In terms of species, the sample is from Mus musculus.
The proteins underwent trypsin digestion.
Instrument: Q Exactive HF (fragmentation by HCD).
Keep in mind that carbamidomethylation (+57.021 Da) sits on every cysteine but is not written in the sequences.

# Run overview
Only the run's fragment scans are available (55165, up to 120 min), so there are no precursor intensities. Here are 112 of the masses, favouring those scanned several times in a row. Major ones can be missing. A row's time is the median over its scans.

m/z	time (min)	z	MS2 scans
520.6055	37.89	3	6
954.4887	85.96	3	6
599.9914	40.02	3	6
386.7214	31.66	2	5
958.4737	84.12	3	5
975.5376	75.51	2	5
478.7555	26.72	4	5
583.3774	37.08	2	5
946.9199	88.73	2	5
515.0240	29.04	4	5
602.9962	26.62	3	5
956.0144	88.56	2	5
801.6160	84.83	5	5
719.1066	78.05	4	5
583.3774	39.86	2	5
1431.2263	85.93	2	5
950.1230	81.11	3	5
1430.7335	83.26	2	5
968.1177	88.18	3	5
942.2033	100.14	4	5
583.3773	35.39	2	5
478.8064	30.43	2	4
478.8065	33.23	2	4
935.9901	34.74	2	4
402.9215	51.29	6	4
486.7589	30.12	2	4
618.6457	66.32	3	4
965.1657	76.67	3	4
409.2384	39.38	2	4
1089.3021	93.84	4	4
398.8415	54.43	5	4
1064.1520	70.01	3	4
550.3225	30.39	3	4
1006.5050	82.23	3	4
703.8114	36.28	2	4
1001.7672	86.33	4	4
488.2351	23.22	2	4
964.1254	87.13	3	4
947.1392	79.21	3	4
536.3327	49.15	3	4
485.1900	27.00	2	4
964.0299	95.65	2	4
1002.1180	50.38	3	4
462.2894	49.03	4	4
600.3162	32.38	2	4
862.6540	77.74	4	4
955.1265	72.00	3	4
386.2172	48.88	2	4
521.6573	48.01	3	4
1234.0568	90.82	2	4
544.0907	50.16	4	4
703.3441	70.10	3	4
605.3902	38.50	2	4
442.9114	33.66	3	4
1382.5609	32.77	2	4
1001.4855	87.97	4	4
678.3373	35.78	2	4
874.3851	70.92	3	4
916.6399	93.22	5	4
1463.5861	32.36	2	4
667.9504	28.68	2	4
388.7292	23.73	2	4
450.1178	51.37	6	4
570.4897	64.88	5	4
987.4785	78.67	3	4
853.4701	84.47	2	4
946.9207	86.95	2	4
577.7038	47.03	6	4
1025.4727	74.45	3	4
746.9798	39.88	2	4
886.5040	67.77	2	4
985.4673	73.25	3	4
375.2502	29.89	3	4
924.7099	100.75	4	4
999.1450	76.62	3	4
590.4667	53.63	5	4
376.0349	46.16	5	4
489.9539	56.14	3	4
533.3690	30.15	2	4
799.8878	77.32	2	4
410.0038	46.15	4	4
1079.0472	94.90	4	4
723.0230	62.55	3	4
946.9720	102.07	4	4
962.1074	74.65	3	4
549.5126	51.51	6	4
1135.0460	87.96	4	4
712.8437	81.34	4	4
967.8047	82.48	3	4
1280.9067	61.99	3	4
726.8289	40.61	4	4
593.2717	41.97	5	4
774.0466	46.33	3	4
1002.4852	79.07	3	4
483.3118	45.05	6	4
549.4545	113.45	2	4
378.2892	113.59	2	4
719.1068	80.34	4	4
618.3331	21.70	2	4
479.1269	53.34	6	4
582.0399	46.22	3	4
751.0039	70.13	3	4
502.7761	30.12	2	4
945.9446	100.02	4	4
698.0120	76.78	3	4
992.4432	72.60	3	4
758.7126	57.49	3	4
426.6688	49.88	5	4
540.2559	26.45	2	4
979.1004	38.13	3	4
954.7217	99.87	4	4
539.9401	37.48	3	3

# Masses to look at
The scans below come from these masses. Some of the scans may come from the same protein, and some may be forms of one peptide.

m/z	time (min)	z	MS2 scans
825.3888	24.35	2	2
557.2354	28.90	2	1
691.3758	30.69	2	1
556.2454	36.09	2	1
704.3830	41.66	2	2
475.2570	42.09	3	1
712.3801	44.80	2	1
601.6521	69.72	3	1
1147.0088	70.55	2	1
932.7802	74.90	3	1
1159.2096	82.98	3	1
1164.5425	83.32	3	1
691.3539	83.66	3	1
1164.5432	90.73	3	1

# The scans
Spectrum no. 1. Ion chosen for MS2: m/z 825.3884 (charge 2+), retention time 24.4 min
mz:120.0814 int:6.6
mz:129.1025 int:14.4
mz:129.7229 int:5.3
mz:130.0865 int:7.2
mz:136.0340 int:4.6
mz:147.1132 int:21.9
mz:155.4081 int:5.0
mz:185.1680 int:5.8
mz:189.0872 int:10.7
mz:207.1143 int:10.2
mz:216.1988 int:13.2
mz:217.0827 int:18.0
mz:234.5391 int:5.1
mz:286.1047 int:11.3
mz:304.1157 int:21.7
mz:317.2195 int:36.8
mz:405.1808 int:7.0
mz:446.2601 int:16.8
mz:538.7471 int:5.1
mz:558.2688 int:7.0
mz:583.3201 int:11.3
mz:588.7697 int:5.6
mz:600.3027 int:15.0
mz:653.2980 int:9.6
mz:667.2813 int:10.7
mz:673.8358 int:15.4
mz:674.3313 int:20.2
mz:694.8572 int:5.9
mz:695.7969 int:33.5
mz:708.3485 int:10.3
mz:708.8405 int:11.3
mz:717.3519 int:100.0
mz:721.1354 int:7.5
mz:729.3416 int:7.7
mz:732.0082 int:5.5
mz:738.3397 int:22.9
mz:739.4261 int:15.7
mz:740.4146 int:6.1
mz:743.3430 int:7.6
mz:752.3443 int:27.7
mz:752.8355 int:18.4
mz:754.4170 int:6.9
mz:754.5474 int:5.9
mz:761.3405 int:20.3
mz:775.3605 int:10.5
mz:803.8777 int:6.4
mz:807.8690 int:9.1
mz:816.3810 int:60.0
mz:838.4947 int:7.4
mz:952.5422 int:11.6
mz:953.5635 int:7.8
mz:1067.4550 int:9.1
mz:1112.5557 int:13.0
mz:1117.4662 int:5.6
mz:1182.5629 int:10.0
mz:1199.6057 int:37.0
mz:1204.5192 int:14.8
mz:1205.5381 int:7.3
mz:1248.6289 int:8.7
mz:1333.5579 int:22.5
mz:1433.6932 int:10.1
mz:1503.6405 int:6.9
Assigned peaks:
717.3519 y12++
816.3810 parent-H2O++
1199.6057 y10
317.2195 y3
695.7969 b12++
752.3443 b13++
1333.5579 b11
147.1132 y1
304.1157 b3
674.3313 y11++ 13C
217.0827 b2
446.2601 y4
739.4261 y6
673.8358 y11++
600.3027 y10++
1204.5192 b10
129.1025 y1-H2O
1112.5557 y9
952.5422 y8
583.3201 y5
286.1047 b3-H2O
708.8405 y12-NH3++
189.0872 a2
667.2813 b11++
708.3485 y12-H2O++
1433.6932 y12
1182.5629 y10-NH3
1067.4550 b9
743.3430 b13-H2O++
838.4947 y7
130.0865 y1-NH3
1503.6405 b13
120.0814 imm F
Sequence: TDSFSCNVRHEGLK
Confidence in the match: 0.99
Other possibilities: none in contention
Protein: Ighg protein (Ighg, Q91Z05)

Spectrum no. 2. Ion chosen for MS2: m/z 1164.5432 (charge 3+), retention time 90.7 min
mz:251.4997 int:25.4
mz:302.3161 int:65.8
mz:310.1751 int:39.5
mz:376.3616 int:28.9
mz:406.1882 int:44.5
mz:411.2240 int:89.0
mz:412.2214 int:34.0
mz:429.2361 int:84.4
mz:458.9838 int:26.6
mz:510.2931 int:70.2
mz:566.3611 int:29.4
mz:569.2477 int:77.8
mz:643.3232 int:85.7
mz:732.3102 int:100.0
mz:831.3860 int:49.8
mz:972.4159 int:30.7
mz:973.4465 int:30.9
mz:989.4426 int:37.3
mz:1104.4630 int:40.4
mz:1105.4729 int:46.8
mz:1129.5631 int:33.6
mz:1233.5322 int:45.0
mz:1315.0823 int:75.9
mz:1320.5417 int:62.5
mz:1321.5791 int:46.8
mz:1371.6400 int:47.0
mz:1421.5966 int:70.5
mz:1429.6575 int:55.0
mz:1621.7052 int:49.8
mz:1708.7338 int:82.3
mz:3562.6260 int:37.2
Assigned peaks:
732.3102 y5
429.2361 int LTVD
569.2477 y4
1421.5966 y12
1320.5417 y11
831.3860 y6
1621.7052 y14
1371.6400 b26-H2O++
1105.4729 y9 13C
1233.5322 y10
406.1882 y3
1104.4630 y9
989.4426 y8
972.4159 y8-NH3
Sequence: ATLTVDKSSSTAYM(+15.99)ELRSLTSEDSAVYYCAR
Confidence in the match: 0.70
Other possibilities: ATLTVDKSSSATYM(+15.99)ELRSLTSEDSAVYYCAR (0.10)
The fragments do not clearly separate these candidates.

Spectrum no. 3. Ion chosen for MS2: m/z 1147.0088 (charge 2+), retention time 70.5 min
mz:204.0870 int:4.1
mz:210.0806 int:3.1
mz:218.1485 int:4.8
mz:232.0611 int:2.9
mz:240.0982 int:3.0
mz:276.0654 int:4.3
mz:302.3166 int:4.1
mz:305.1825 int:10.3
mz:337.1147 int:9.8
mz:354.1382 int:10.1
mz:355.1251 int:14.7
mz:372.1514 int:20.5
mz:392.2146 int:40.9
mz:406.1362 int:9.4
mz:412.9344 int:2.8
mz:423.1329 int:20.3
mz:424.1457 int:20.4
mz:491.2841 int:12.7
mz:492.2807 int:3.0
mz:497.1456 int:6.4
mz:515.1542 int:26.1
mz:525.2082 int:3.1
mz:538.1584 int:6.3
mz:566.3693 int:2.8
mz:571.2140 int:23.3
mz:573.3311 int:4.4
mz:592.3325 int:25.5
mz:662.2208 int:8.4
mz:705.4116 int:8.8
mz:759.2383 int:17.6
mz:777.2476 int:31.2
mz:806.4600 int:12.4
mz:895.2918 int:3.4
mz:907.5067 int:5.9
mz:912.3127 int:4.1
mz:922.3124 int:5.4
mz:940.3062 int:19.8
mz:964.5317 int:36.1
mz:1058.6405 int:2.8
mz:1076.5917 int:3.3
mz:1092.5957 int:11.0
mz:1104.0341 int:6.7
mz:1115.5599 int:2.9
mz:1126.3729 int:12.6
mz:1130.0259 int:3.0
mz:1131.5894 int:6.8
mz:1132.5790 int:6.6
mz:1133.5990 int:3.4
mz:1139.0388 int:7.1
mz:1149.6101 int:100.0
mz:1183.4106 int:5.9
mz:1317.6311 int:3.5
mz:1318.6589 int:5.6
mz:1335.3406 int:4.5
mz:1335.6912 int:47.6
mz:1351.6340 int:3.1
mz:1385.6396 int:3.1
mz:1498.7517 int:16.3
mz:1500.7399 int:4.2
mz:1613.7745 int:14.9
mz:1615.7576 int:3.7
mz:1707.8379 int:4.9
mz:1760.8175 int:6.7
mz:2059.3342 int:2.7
Assigned peaks:
392.2146 y4
592.3325 y6
491.2841 y5
305.1825 y3
218.1485 y2
Sequence: NDPYAM(+15.99)DYWGQGTSVTVSSAK
Confidence in the match: 0.70
Other possibilities: none in contention
Protein: a variant or close relative of Ighg protein (Ighg, Q91Z05), if the peptide is right

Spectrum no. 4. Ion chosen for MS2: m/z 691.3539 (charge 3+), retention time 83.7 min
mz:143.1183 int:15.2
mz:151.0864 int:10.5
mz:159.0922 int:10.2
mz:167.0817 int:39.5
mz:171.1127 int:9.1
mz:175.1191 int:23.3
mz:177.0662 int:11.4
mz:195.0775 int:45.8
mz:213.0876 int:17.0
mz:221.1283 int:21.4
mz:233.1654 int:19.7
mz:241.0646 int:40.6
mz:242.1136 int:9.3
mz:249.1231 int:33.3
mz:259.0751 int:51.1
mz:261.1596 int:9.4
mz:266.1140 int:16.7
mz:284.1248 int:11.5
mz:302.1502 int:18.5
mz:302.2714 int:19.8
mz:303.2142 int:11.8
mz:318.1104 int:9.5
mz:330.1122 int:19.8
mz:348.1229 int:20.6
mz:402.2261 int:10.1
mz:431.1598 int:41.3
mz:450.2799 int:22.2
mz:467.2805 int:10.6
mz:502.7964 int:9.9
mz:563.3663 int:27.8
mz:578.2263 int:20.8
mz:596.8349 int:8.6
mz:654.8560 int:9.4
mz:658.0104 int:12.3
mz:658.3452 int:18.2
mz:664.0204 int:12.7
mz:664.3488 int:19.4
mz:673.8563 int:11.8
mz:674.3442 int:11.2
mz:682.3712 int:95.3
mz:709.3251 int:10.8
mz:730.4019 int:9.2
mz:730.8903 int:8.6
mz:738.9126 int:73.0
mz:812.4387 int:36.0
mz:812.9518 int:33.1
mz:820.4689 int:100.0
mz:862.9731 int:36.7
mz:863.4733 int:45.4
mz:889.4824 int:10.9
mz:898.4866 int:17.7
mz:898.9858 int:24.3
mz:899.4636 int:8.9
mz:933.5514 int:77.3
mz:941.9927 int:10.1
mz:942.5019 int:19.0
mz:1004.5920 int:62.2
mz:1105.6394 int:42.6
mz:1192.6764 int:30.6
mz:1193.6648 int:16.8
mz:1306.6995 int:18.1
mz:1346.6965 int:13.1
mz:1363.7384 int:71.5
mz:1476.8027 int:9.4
Assigned peaks:
820.4689 y6
682.3712 y12++
933.5514 y7
738.9126 y13++
1363.7384 y12
1004.5920 y8
863.4733 y15++ 13C
1105.6394 y9
431.1598 b4-H2O
862.9731 y15++
812.4387 y14++
249.1231 int TF
1192.6764 y10
563.3663 y4
175.1191 y1
450.2799 y3
221.1283 int TF-CO
578.2263 b5-H2O
348.1229 b3
330.1122 b3-H2O
233.1654 int FI-CO
1306.6995 y11
143.1183 int IG-CO
1346.6965 y12-NH3
303.2142 y2
673.8563 y12-NH3++
284.1248 b3-CH4SO
709.3251 b6
467.2805 y7++
402.2261 y6-NH3++
502.7964 y8++
1476.8027 y13
261.1596 int FI
730.4019 y13-NH3++
171.1127 int IG
596.8349 y10++
Sequence: (+26.02)-M(+15.99)SSTFIGNSTAIQELFKR
Confidence in the match: 0.85
Other possibilities: none in contention
Protein: Tubulin beta-3 chain (Tubb3, Q9ERD7)

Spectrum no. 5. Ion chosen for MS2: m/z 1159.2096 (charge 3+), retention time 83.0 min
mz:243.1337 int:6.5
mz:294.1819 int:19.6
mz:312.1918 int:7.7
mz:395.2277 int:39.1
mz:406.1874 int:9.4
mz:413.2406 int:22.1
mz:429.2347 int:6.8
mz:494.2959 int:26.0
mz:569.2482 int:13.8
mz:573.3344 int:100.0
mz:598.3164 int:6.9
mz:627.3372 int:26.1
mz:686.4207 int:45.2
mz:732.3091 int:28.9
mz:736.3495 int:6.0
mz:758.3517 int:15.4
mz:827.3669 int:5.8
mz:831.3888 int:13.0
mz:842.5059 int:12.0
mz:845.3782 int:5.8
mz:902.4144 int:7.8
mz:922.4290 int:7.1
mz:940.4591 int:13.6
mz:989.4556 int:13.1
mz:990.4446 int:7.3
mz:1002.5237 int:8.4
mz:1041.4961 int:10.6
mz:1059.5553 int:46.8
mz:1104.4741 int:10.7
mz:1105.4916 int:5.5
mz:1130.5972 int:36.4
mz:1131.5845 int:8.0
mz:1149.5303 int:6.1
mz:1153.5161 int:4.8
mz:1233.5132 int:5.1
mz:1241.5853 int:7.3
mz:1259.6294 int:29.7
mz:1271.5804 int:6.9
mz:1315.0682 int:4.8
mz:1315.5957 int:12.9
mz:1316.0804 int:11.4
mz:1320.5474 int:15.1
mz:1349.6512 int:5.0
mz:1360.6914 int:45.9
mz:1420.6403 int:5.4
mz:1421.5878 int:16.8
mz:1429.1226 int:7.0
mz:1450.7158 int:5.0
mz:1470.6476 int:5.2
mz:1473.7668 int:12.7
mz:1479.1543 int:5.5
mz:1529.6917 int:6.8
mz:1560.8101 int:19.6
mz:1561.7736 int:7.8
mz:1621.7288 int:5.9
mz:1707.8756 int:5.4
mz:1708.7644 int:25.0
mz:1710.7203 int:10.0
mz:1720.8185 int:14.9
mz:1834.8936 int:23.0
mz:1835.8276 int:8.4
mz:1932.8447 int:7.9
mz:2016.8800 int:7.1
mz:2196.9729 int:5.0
Assigned peaks:
732.3091 y5
1421.5878 y12
1320.5474 y11
569.2482 y4
989.4556 y8
831.3888 y6
1104.4741 y9
406.1874 y3
902.4144 y7
1621.7288 y14
1233.5132 y10
Sequence: ATLTVDKSSSTAYMELRSLTSEDSAVYYCAR
Confidence in the match: 0.65
Other possibilities: ATLTVDKASSTAYM(+15.99)ELRSLTSEDSAVYYCAR (0.15); ATLTVDKSSSATYMELRSLTSEDSAVYYCAR (0.10)
The fragments do not clearly separate these candidates.

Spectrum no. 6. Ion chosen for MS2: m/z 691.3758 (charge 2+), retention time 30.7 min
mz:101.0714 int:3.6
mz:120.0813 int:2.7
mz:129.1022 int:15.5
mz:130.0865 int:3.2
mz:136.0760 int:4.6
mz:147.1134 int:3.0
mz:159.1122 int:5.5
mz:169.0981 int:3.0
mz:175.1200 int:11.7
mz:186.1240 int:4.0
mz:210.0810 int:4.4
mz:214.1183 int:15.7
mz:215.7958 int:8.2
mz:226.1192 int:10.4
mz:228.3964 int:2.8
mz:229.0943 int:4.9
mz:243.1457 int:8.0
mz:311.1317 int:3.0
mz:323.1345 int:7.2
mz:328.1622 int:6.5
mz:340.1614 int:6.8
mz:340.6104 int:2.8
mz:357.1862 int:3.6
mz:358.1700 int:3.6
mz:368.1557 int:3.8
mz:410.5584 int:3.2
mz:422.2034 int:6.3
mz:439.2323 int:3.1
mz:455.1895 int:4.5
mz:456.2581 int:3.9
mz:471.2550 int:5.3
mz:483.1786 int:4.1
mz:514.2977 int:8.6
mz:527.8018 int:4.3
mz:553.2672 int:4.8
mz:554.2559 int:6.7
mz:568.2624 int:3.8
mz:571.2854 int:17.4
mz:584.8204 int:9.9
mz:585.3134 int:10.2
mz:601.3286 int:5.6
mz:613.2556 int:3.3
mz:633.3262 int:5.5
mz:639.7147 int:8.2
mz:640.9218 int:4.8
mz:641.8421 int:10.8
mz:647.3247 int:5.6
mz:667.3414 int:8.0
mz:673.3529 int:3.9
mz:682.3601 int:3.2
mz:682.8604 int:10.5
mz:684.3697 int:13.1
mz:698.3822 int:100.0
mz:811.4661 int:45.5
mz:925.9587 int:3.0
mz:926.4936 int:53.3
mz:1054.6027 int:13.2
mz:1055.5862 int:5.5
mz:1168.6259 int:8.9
Assigned peaks:
698.3822 y6
926.4936 y8
811.4661 y7
571.2854 b5
214.1183 b2
1054.6027 y9
684.3697 b6
175.1200 y1
641.8421 y11++
682.8604 parent-NH3++
584.8204 y10++
1168.6259 y10
514.2977 y4
667.3414 b6-NH3
243.1457 int NK
554.2559 b5-NH3
328.1622 b3
601.3286 y5
633.3262 y11-NH3++
471.2550 int NKDL
229.0943 int NN
553.2672 b5-H2O
527.8018 y9++
186.1240 a2
456.2581 b4
358.1700 int NKD
357.1862 int NNK
682.3601 parent-H2O++
439.2323 b4-NH3
311.1317 b3-NH3
Sequence: VNNKDLPSPIER
Confidence in the match: 0.99
Other possibilities: none in contention
Protein: Ighg protein (Ighg, Q91Z05)

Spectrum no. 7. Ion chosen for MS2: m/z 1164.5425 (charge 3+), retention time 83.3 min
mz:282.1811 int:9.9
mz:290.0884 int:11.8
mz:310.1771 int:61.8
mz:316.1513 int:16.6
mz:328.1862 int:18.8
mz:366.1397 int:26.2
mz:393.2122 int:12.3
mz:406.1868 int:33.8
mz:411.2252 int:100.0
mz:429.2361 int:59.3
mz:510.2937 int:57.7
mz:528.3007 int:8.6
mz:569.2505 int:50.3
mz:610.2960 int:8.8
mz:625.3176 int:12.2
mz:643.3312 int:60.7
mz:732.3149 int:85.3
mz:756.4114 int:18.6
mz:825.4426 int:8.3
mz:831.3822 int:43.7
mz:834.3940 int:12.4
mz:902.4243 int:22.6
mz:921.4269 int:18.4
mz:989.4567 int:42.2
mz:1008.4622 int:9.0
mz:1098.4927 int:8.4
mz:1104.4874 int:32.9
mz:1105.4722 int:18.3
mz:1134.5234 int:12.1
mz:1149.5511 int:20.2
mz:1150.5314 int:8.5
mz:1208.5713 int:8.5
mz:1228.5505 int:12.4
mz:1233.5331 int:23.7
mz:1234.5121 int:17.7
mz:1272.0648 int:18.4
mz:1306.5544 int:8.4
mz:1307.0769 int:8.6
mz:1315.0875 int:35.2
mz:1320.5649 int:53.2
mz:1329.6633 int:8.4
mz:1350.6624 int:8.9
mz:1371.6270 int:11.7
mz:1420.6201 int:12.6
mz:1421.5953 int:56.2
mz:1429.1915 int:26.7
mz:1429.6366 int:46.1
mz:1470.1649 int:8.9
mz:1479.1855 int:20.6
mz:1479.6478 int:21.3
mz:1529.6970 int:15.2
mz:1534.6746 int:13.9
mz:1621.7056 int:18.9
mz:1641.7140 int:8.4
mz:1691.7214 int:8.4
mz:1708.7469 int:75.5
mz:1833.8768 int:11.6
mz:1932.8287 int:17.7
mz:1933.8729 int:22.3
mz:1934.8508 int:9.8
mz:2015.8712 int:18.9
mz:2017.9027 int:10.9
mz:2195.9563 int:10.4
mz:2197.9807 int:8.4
Assigned peaks:
732.3149 y5
429.2361 int LTVD
1421.5953 y12
1320.5649 y11
569.2505 y4
831.3822 y6
989.4567 y8
406.1868 y3
1104.4874 y9
1233.5331 y10
902.4243 y7
1621.7056 y14
316.1513 int TVD
1534.6746 y13
Sequence: ATLTVDKSSSTAYM(+15.99)ELRSLTSEDSAVYYCAR
Confidence in the match: 0.75
Other possibilities: ATLTVDKSSSATYM(+15.99)ELRSLTSEDSAVYYCAR (0.15)
The fragments do not clearly separate these candidates.

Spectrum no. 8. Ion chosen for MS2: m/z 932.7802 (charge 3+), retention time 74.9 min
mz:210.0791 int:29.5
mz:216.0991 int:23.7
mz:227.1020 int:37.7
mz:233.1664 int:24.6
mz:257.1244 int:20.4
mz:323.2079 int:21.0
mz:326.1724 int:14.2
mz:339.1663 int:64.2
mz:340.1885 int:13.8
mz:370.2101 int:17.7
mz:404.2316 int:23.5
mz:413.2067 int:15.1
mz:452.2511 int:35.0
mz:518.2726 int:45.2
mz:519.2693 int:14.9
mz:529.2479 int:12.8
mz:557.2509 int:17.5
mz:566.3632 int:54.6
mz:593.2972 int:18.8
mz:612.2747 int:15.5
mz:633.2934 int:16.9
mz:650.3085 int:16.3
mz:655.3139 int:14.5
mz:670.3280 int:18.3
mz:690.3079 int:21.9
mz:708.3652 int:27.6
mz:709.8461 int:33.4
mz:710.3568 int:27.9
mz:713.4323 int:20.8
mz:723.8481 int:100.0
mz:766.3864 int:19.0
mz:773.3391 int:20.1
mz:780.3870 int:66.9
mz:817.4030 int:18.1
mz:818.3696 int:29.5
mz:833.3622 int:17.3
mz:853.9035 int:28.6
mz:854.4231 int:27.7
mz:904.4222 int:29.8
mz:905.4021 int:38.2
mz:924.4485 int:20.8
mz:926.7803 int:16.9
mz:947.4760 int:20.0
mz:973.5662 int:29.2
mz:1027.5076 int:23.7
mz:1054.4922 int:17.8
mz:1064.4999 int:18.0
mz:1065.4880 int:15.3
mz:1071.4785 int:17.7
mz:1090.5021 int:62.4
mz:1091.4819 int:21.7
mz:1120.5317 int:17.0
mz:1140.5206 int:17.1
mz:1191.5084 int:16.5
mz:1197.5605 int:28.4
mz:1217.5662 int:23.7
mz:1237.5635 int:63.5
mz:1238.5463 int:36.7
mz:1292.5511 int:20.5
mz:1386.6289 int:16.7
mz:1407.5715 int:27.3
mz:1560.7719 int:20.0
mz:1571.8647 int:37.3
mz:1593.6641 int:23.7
Assigned peaks:
723.8481 b13++
780.3870 b14++
1237.5635 y12
1090.5021 y11
518.2726 y4
905.4021 y9
818.3696 y8
1217.5662 y22++
216.0991 b3
404.2316 y3
690.3079 y6
593.2972 b11++
670.3280 b7
817.4030 b8
557.2509 b6
1120.5317 y20++
926.7803 parent-H2O+++
633.2934 y5
650.3085 b12++
529.2479 a6
Sequence: SGAFGHLFRPDNFIFGQSGAGN(+0.98)NWAK
Confidence in the match: 0.90
Other possibilities: SGAFGHLFRPDNFIFGQSGAGNN(+0.98)WAK (0.10)
The fragments leave the site open.
Protein: Tubulin beta-3 chain (Tubb3, Q9ERD7)

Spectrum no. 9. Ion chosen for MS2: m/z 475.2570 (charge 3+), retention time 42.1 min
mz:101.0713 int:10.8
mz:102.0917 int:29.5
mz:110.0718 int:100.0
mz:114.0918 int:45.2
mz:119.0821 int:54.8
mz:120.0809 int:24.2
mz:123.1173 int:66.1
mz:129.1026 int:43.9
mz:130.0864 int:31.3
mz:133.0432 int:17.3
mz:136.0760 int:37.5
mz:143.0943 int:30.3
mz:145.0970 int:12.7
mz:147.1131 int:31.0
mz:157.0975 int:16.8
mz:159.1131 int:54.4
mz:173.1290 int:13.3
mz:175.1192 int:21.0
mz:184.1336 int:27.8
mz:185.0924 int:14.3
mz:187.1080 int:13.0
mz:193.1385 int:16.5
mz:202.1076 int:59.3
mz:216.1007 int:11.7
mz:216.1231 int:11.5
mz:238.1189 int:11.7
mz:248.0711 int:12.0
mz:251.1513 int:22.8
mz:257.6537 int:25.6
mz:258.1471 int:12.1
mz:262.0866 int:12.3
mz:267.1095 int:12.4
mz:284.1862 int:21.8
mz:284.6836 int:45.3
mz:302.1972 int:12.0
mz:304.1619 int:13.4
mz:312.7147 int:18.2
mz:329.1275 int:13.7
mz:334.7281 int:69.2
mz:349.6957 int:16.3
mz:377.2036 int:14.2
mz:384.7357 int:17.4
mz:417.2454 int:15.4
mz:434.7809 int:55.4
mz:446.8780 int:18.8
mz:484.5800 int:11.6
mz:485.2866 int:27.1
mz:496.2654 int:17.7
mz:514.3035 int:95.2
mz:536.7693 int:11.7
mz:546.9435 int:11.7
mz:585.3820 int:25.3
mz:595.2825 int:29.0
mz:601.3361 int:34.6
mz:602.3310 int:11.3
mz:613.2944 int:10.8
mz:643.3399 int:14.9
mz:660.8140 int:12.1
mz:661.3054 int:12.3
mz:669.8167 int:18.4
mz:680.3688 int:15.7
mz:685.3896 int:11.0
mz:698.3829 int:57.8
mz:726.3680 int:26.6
Compared with scan 6, this peptide measures about 42.01 Da heavier. The peaks in common include that scan's y1, y4, y5 and y6. Moved by the same mass: that scan's b5 to 613.2944.
Assigned peaks:
514.3035 y4
698.3829 y6
114.0918 a1
601.3361 y5
595.2825 b5-H2O
257.6537 y4++
175.1192 y1
349.6957 y6++
680.3688 y6-H2O
417.2454 y3
304.1619 y2
238.1189 b2-H2O
613.2944 b5
Sequence: (+42.01)-VNNKDLPSPIER
Confidence in the match: 0.85
Other possibilities: none in contention
Protein: Ighg protein (Ighg, Q91Z05)

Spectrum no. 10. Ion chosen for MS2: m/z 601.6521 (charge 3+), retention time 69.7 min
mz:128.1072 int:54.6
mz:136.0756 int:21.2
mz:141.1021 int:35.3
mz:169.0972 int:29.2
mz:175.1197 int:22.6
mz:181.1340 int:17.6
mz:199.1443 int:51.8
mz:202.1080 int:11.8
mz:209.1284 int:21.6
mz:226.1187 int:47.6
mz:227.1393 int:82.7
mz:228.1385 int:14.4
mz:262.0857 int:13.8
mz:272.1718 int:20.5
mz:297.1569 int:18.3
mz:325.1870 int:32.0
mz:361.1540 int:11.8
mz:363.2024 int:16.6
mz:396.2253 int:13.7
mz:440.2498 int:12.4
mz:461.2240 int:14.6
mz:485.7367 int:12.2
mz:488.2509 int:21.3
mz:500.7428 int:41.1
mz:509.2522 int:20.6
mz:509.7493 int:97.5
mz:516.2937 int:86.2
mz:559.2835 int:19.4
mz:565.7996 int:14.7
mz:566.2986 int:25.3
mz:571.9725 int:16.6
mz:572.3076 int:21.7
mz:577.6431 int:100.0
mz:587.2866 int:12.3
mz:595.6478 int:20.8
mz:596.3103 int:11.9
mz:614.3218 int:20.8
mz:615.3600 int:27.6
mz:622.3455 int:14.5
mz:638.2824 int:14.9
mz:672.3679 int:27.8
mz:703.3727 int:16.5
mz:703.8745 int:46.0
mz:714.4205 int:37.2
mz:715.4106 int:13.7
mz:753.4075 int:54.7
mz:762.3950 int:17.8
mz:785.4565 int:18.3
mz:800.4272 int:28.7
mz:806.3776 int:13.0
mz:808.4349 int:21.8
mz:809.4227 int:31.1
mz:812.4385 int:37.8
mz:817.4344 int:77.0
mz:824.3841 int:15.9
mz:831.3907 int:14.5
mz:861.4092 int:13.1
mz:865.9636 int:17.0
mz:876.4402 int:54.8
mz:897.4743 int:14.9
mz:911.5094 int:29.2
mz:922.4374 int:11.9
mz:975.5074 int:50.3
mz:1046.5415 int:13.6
Assigned peaks:
509.7493 y9++
500.7428 y9-H2O++
714.4205 int PQVYIL
141.1021 a2
325.1870 int PQV
809.4227 y14-NH3++
169.0972 b2
672.3679 b6
566.2986 y10++
175.1197 y1
488.2509 int PQVY
136.0756 imm Y
595.6478 parent-H2O+++
614.3218 y11-NH3++
559.2835 b5
785.4565 b7
297.1569 b3
363.2024 int PPPA
824.3841 y7
638.2824 y5-H2O
461.2240 y8++
396.2253 b4
806.3776 y7-H2O
Sequence: APQVYILPPPAEQLSR with an aluminium ion in place of three protons (+23.958 Da); the site is not settled
Confidence in the match: 0.90
Other possibilities: none in contention
Protein: Ighg protein (Ighg, Q91Z05)

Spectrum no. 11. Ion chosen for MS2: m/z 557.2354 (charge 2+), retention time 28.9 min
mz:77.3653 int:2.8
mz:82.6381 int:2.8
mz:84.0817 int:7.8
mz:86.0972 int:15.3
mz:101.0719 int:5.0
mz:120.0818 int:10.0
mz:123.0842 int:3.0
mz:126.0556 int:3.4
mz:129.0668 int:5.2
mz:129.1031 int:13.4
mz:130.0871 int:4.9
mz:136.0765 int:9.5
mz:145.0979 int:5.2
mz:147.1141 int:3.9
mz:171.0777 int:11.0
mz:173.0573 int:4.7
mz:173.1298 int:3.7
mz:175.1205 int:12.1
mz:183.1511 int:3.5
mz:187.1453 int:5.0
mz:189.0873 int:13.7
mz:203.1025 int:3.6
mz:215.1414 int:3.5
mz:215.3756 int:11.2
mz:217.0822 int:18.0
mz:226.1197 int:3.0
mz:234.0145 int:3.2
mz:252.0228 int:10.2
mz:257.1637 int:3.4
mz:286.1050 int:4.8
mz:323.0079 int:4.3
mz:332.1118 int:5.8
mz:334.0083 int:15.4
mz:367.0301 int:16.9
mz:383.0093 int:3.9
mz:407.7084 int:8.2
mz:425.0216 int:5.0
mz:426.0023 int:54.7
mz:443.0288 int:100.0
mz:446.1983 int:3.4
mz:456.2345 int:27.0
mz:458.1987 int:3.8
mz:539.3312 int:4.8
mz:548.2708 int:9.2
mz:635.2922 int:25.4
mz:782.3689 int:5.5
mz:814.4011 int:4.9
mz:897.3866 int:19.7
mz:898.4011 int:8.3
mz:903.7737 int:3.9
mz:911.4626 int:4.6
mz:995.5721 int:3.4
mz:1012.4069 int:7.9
Assigned peaks:
635.2922 y5
897.3866 y7
217.0822 b2
189.0873 a2
175.1205 y1
120.0818 imm F
548.2708 y4
1012.4069 y8
332.1118 b3
782.3689 y6
257.1637 y2-NH3
Sequence: TDS(+27.99)FSCNVR
Confidence in the match: 0.90
Other possibilities: none in contention
Protein: Ighg protein (Ighg, Q91Z05)

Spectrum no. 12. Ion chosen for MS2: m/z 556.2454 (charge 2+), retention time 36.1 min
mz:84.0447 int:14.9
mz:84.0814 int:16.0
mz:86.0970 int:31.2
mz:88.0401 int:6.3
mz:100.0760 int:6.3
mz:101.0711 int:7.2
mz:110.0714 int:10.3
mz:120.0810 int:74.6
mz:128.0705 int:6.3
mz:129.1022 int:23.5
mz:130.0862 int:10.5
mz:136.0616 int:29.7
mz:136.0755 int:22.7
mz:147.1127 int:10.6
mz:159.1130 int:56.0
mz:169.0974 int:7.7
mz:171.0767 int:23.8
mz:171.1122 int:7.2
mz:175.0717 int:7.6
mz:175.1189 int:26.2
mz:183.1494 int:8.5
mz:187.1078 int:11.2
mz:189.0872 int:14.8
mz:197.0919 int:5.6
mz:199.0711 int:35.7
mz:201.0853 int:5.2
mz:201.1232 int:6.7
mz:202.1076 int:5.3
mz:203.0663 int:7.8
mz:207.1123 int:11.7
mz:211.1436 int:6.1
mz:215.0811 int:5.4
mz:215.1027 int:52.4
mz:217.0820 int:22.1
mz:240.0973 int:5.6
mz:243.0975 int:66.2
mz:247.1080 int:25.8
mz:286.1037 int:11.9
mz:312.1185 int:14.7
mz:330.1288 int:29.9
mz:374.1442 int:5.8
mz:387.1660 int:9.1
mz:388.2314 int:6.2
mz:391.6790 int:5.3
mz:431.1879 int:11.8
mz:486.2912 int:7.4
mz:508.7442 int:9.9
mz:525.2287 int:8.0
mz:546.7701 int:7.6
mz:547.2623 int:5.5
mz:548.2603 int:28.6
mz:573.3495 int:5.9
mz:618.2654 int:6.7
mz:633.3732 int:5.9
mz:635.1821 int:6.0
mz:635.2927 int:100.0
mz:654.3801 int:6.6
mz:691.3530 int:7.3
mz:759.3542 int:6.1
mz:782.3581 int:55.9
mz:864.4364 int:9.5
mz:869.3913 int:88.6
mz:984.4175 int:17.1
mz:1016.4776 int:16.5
Against scan 11, this peptide measures about 1.98 Da lighter. Recurring here: scan 11's y1, y4, y5 and y6. Moved by the same mass: that scan's b3 to 330.1288.
Assigned peaks:
635.2927 y5
869.3913 y7
120.0810 imm F
243.0975 b2
782.3581 y6
215.1027 a2
330.1288 b3
548.2603 y4
175.1189 y1
984.4175 y8
312.1185 b3-H2O
203.0663 int DS
175.0717 int DS-CO
618.2654 y5-NH3
128.0705 b1
100.0760 a1
88.0401 imm D
388.2314 y3
Sequence: (+26.02)-TDSFSCNVR
Confidence in the match: 0.80
Other possibilities: none in contention
Protein: Ighg protein (Ighg, Q91Z05), if the peptide is right

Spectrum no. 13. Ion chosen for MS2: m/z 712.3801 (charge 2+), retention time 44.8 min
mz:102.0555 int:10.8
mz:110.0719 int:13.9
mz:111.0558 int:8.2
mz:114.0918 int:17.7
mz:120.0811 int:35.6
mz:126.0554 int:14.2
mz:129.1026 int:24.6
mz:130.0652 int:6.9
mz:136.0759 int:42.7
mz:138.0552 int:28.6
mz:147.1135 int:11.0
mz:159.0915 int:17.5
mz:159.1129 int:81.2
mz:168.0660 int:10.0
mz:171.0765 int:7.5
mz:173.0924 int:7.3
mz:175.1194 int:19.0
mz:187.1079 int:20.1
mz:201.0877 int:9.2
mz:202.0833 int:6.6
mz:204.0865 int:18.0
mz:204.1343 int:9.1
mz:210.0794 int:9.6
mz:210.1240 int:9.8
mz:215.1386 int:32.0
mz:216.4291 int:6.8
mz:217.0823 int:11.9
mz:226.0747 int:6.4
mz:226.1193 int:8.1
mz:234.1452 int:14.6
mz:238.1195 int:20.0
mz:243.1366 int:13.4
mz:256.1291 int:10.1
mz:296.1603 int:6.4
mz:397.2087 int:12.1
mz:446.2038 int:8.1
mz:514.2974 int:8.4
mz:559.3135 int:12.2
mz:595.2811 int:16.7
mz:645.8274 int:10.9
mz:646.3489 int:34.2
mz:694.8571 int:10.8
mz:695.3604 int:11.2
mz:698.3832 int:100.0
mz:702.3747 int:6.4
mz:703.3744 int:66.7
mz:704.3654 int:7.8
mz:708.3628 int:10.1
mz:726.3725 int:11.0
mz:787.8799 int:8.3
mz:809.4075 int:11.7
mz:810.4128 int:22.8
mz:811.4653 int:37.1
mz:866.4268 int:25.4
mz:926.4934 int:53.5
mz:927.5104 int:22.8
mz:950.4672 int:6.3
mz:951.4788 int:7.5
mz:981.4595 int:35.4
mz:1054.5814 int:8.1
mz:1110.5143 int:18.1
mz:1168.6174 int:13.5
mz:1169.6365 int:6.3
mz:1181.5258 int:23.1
Same neutral mass as scan 9, at another charge, but 3 min later. Recurring here: scan 9's y1, y4 and y6.
Assigned peaks:
698.3832 y6
703.3744 parent-H2O++
926.4934 y8
811.4653 y7
238.1195 b2-H2O
175.1194 y1
114.0918 a1
595.2811 b5-H2O
1168.6174 y10
726.3725 b6
102.0555 imm E
256.1291 b2
708.3628 b6-H2O
514.2974 y4
1054.5814 y9
Sequence: (+42.01)-VNNKDLPSPIER
Confidence in the match: 0.85
Other possibilities: none in contention
Protein: Ighg protein (Ighg, Q91Z05)

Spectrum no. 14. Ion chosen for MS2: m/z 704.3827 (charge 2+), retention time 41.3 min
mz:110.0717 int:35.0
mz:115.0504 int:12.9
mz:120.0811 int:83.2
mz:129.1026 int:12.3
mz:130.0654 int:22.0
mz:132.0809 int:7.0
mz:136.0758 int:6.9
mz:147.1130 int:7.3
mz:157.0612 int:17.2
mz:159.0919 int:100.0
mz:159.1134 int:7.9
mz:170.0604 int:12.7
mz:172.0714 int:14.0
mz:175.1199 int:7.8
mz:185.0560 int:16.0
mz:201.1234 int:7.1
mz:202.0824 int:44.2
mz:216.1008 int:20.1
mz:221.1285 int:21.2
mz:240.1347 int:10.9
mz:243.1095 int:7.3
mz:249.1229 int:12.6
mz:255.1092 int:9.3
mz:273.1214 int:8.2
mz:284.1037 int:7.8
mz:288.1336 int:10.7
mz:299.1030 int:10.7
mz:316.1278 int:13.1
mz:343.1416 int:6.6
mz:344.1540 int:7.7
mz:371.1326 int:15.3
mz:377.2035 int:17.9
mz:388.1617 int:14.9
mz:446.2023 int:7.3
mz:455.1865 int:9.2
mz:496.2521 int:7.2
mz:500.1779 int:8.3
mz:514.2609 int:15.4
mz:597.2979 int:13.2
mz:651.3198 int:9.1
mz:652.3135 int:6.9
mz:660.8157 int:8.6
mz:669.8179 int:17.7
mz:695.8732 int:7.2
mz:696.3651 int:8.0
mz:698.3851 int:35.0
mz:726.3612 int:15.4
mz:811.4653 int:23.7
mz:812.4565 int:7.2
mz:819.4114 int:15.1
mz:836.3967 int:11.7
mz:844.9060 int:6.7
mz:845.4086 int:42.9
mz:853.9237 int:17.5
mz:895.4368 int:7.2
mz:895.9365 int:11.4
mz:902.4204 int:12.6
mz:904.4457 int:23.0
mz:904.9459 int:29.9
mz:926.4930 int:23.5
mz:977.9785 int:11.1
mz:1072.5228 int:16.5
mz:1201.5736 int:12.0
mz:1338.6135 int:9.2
Assigned peaks:
698.3851 y6
811.4653 y7
926.4930 y8
597.2979 b5
240.1347 b2
175.1199 y1
695.8732 parent-NH3++
Sequence: (+26.02)-VNNKDLPSPIER
Confidence in the match: 0.35
Other possibilities: none in contention
Protein: Ighg protein (Ighg, Q91Z05), if the peptide is right

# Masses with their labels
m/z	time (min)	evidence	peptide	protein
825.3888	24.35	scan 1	TDSFSCNVRHEGLK	Ighg
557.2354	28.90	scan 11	TDS(+27.99)FSCNVR	Ighg
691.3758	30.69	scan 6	VNNKDLPSPIER	Ighg
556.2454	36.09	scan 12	(+26.02)-TDSFSCNVR (uncertain)	Ighg, if the peptide is right
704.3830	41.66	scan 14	(+26.02)-VNNKDLPSPIER (only a guess)	Ighg, if the peptide is right
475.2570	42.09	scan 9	(+42.01)-VNNKDLPSPIER	Ighg
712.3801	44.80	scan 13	(+42.01)-VNNKDLPSPIER	Ighg
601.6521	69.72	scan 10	APQVYILPPPAEQLSR + an aluminium ion in place of three protons (+23.958 Da) (site open)	Ighg
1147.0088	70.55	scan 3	NDPYAM(+15.99)DYWGQGTSVTVSSAK (uncertain)	a variant or close relative of Ighg, if the peptide is right
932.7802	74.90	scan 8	SGAFGHLFRPDNFIFGQSGAGN(+0.98)NWAK (site uncertain)	Tubb3
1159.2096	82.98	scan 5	ATLTVDKSSSTAYMELRSLTSEDSAVYYCAR (uncertain)	-
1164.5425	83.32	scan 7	ATLTVDKSSSTAYM(+15.99)ELRSLTSEDSAVYYCAR (uncertain)	-
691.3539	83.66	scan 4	(+26.02)-M(+15.99)SSTFIGNSTAIQELFKR	Tubb3
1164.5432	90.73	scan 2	ATLTVDKSSSTAYM(+15.99)ELRSLTSEDSAVYYCAR (uncertain)	-

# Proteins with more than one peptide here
- Scans 1, 6, 9, 10, 11 and 13: 4 peptides of Ighg protein (Ighg, Q91Z05). These scans cover residues 349-360, 371-386 and 446-459 of its 473 residues. Scans 3, 12 and 14 may belong here too.
- Scans 4 and 8: 2 peptides of Tubulin beta-3 chain (Tubb3, Q9ERD7). These scans cover residues 78-103 and 363-380 of its 450 residues.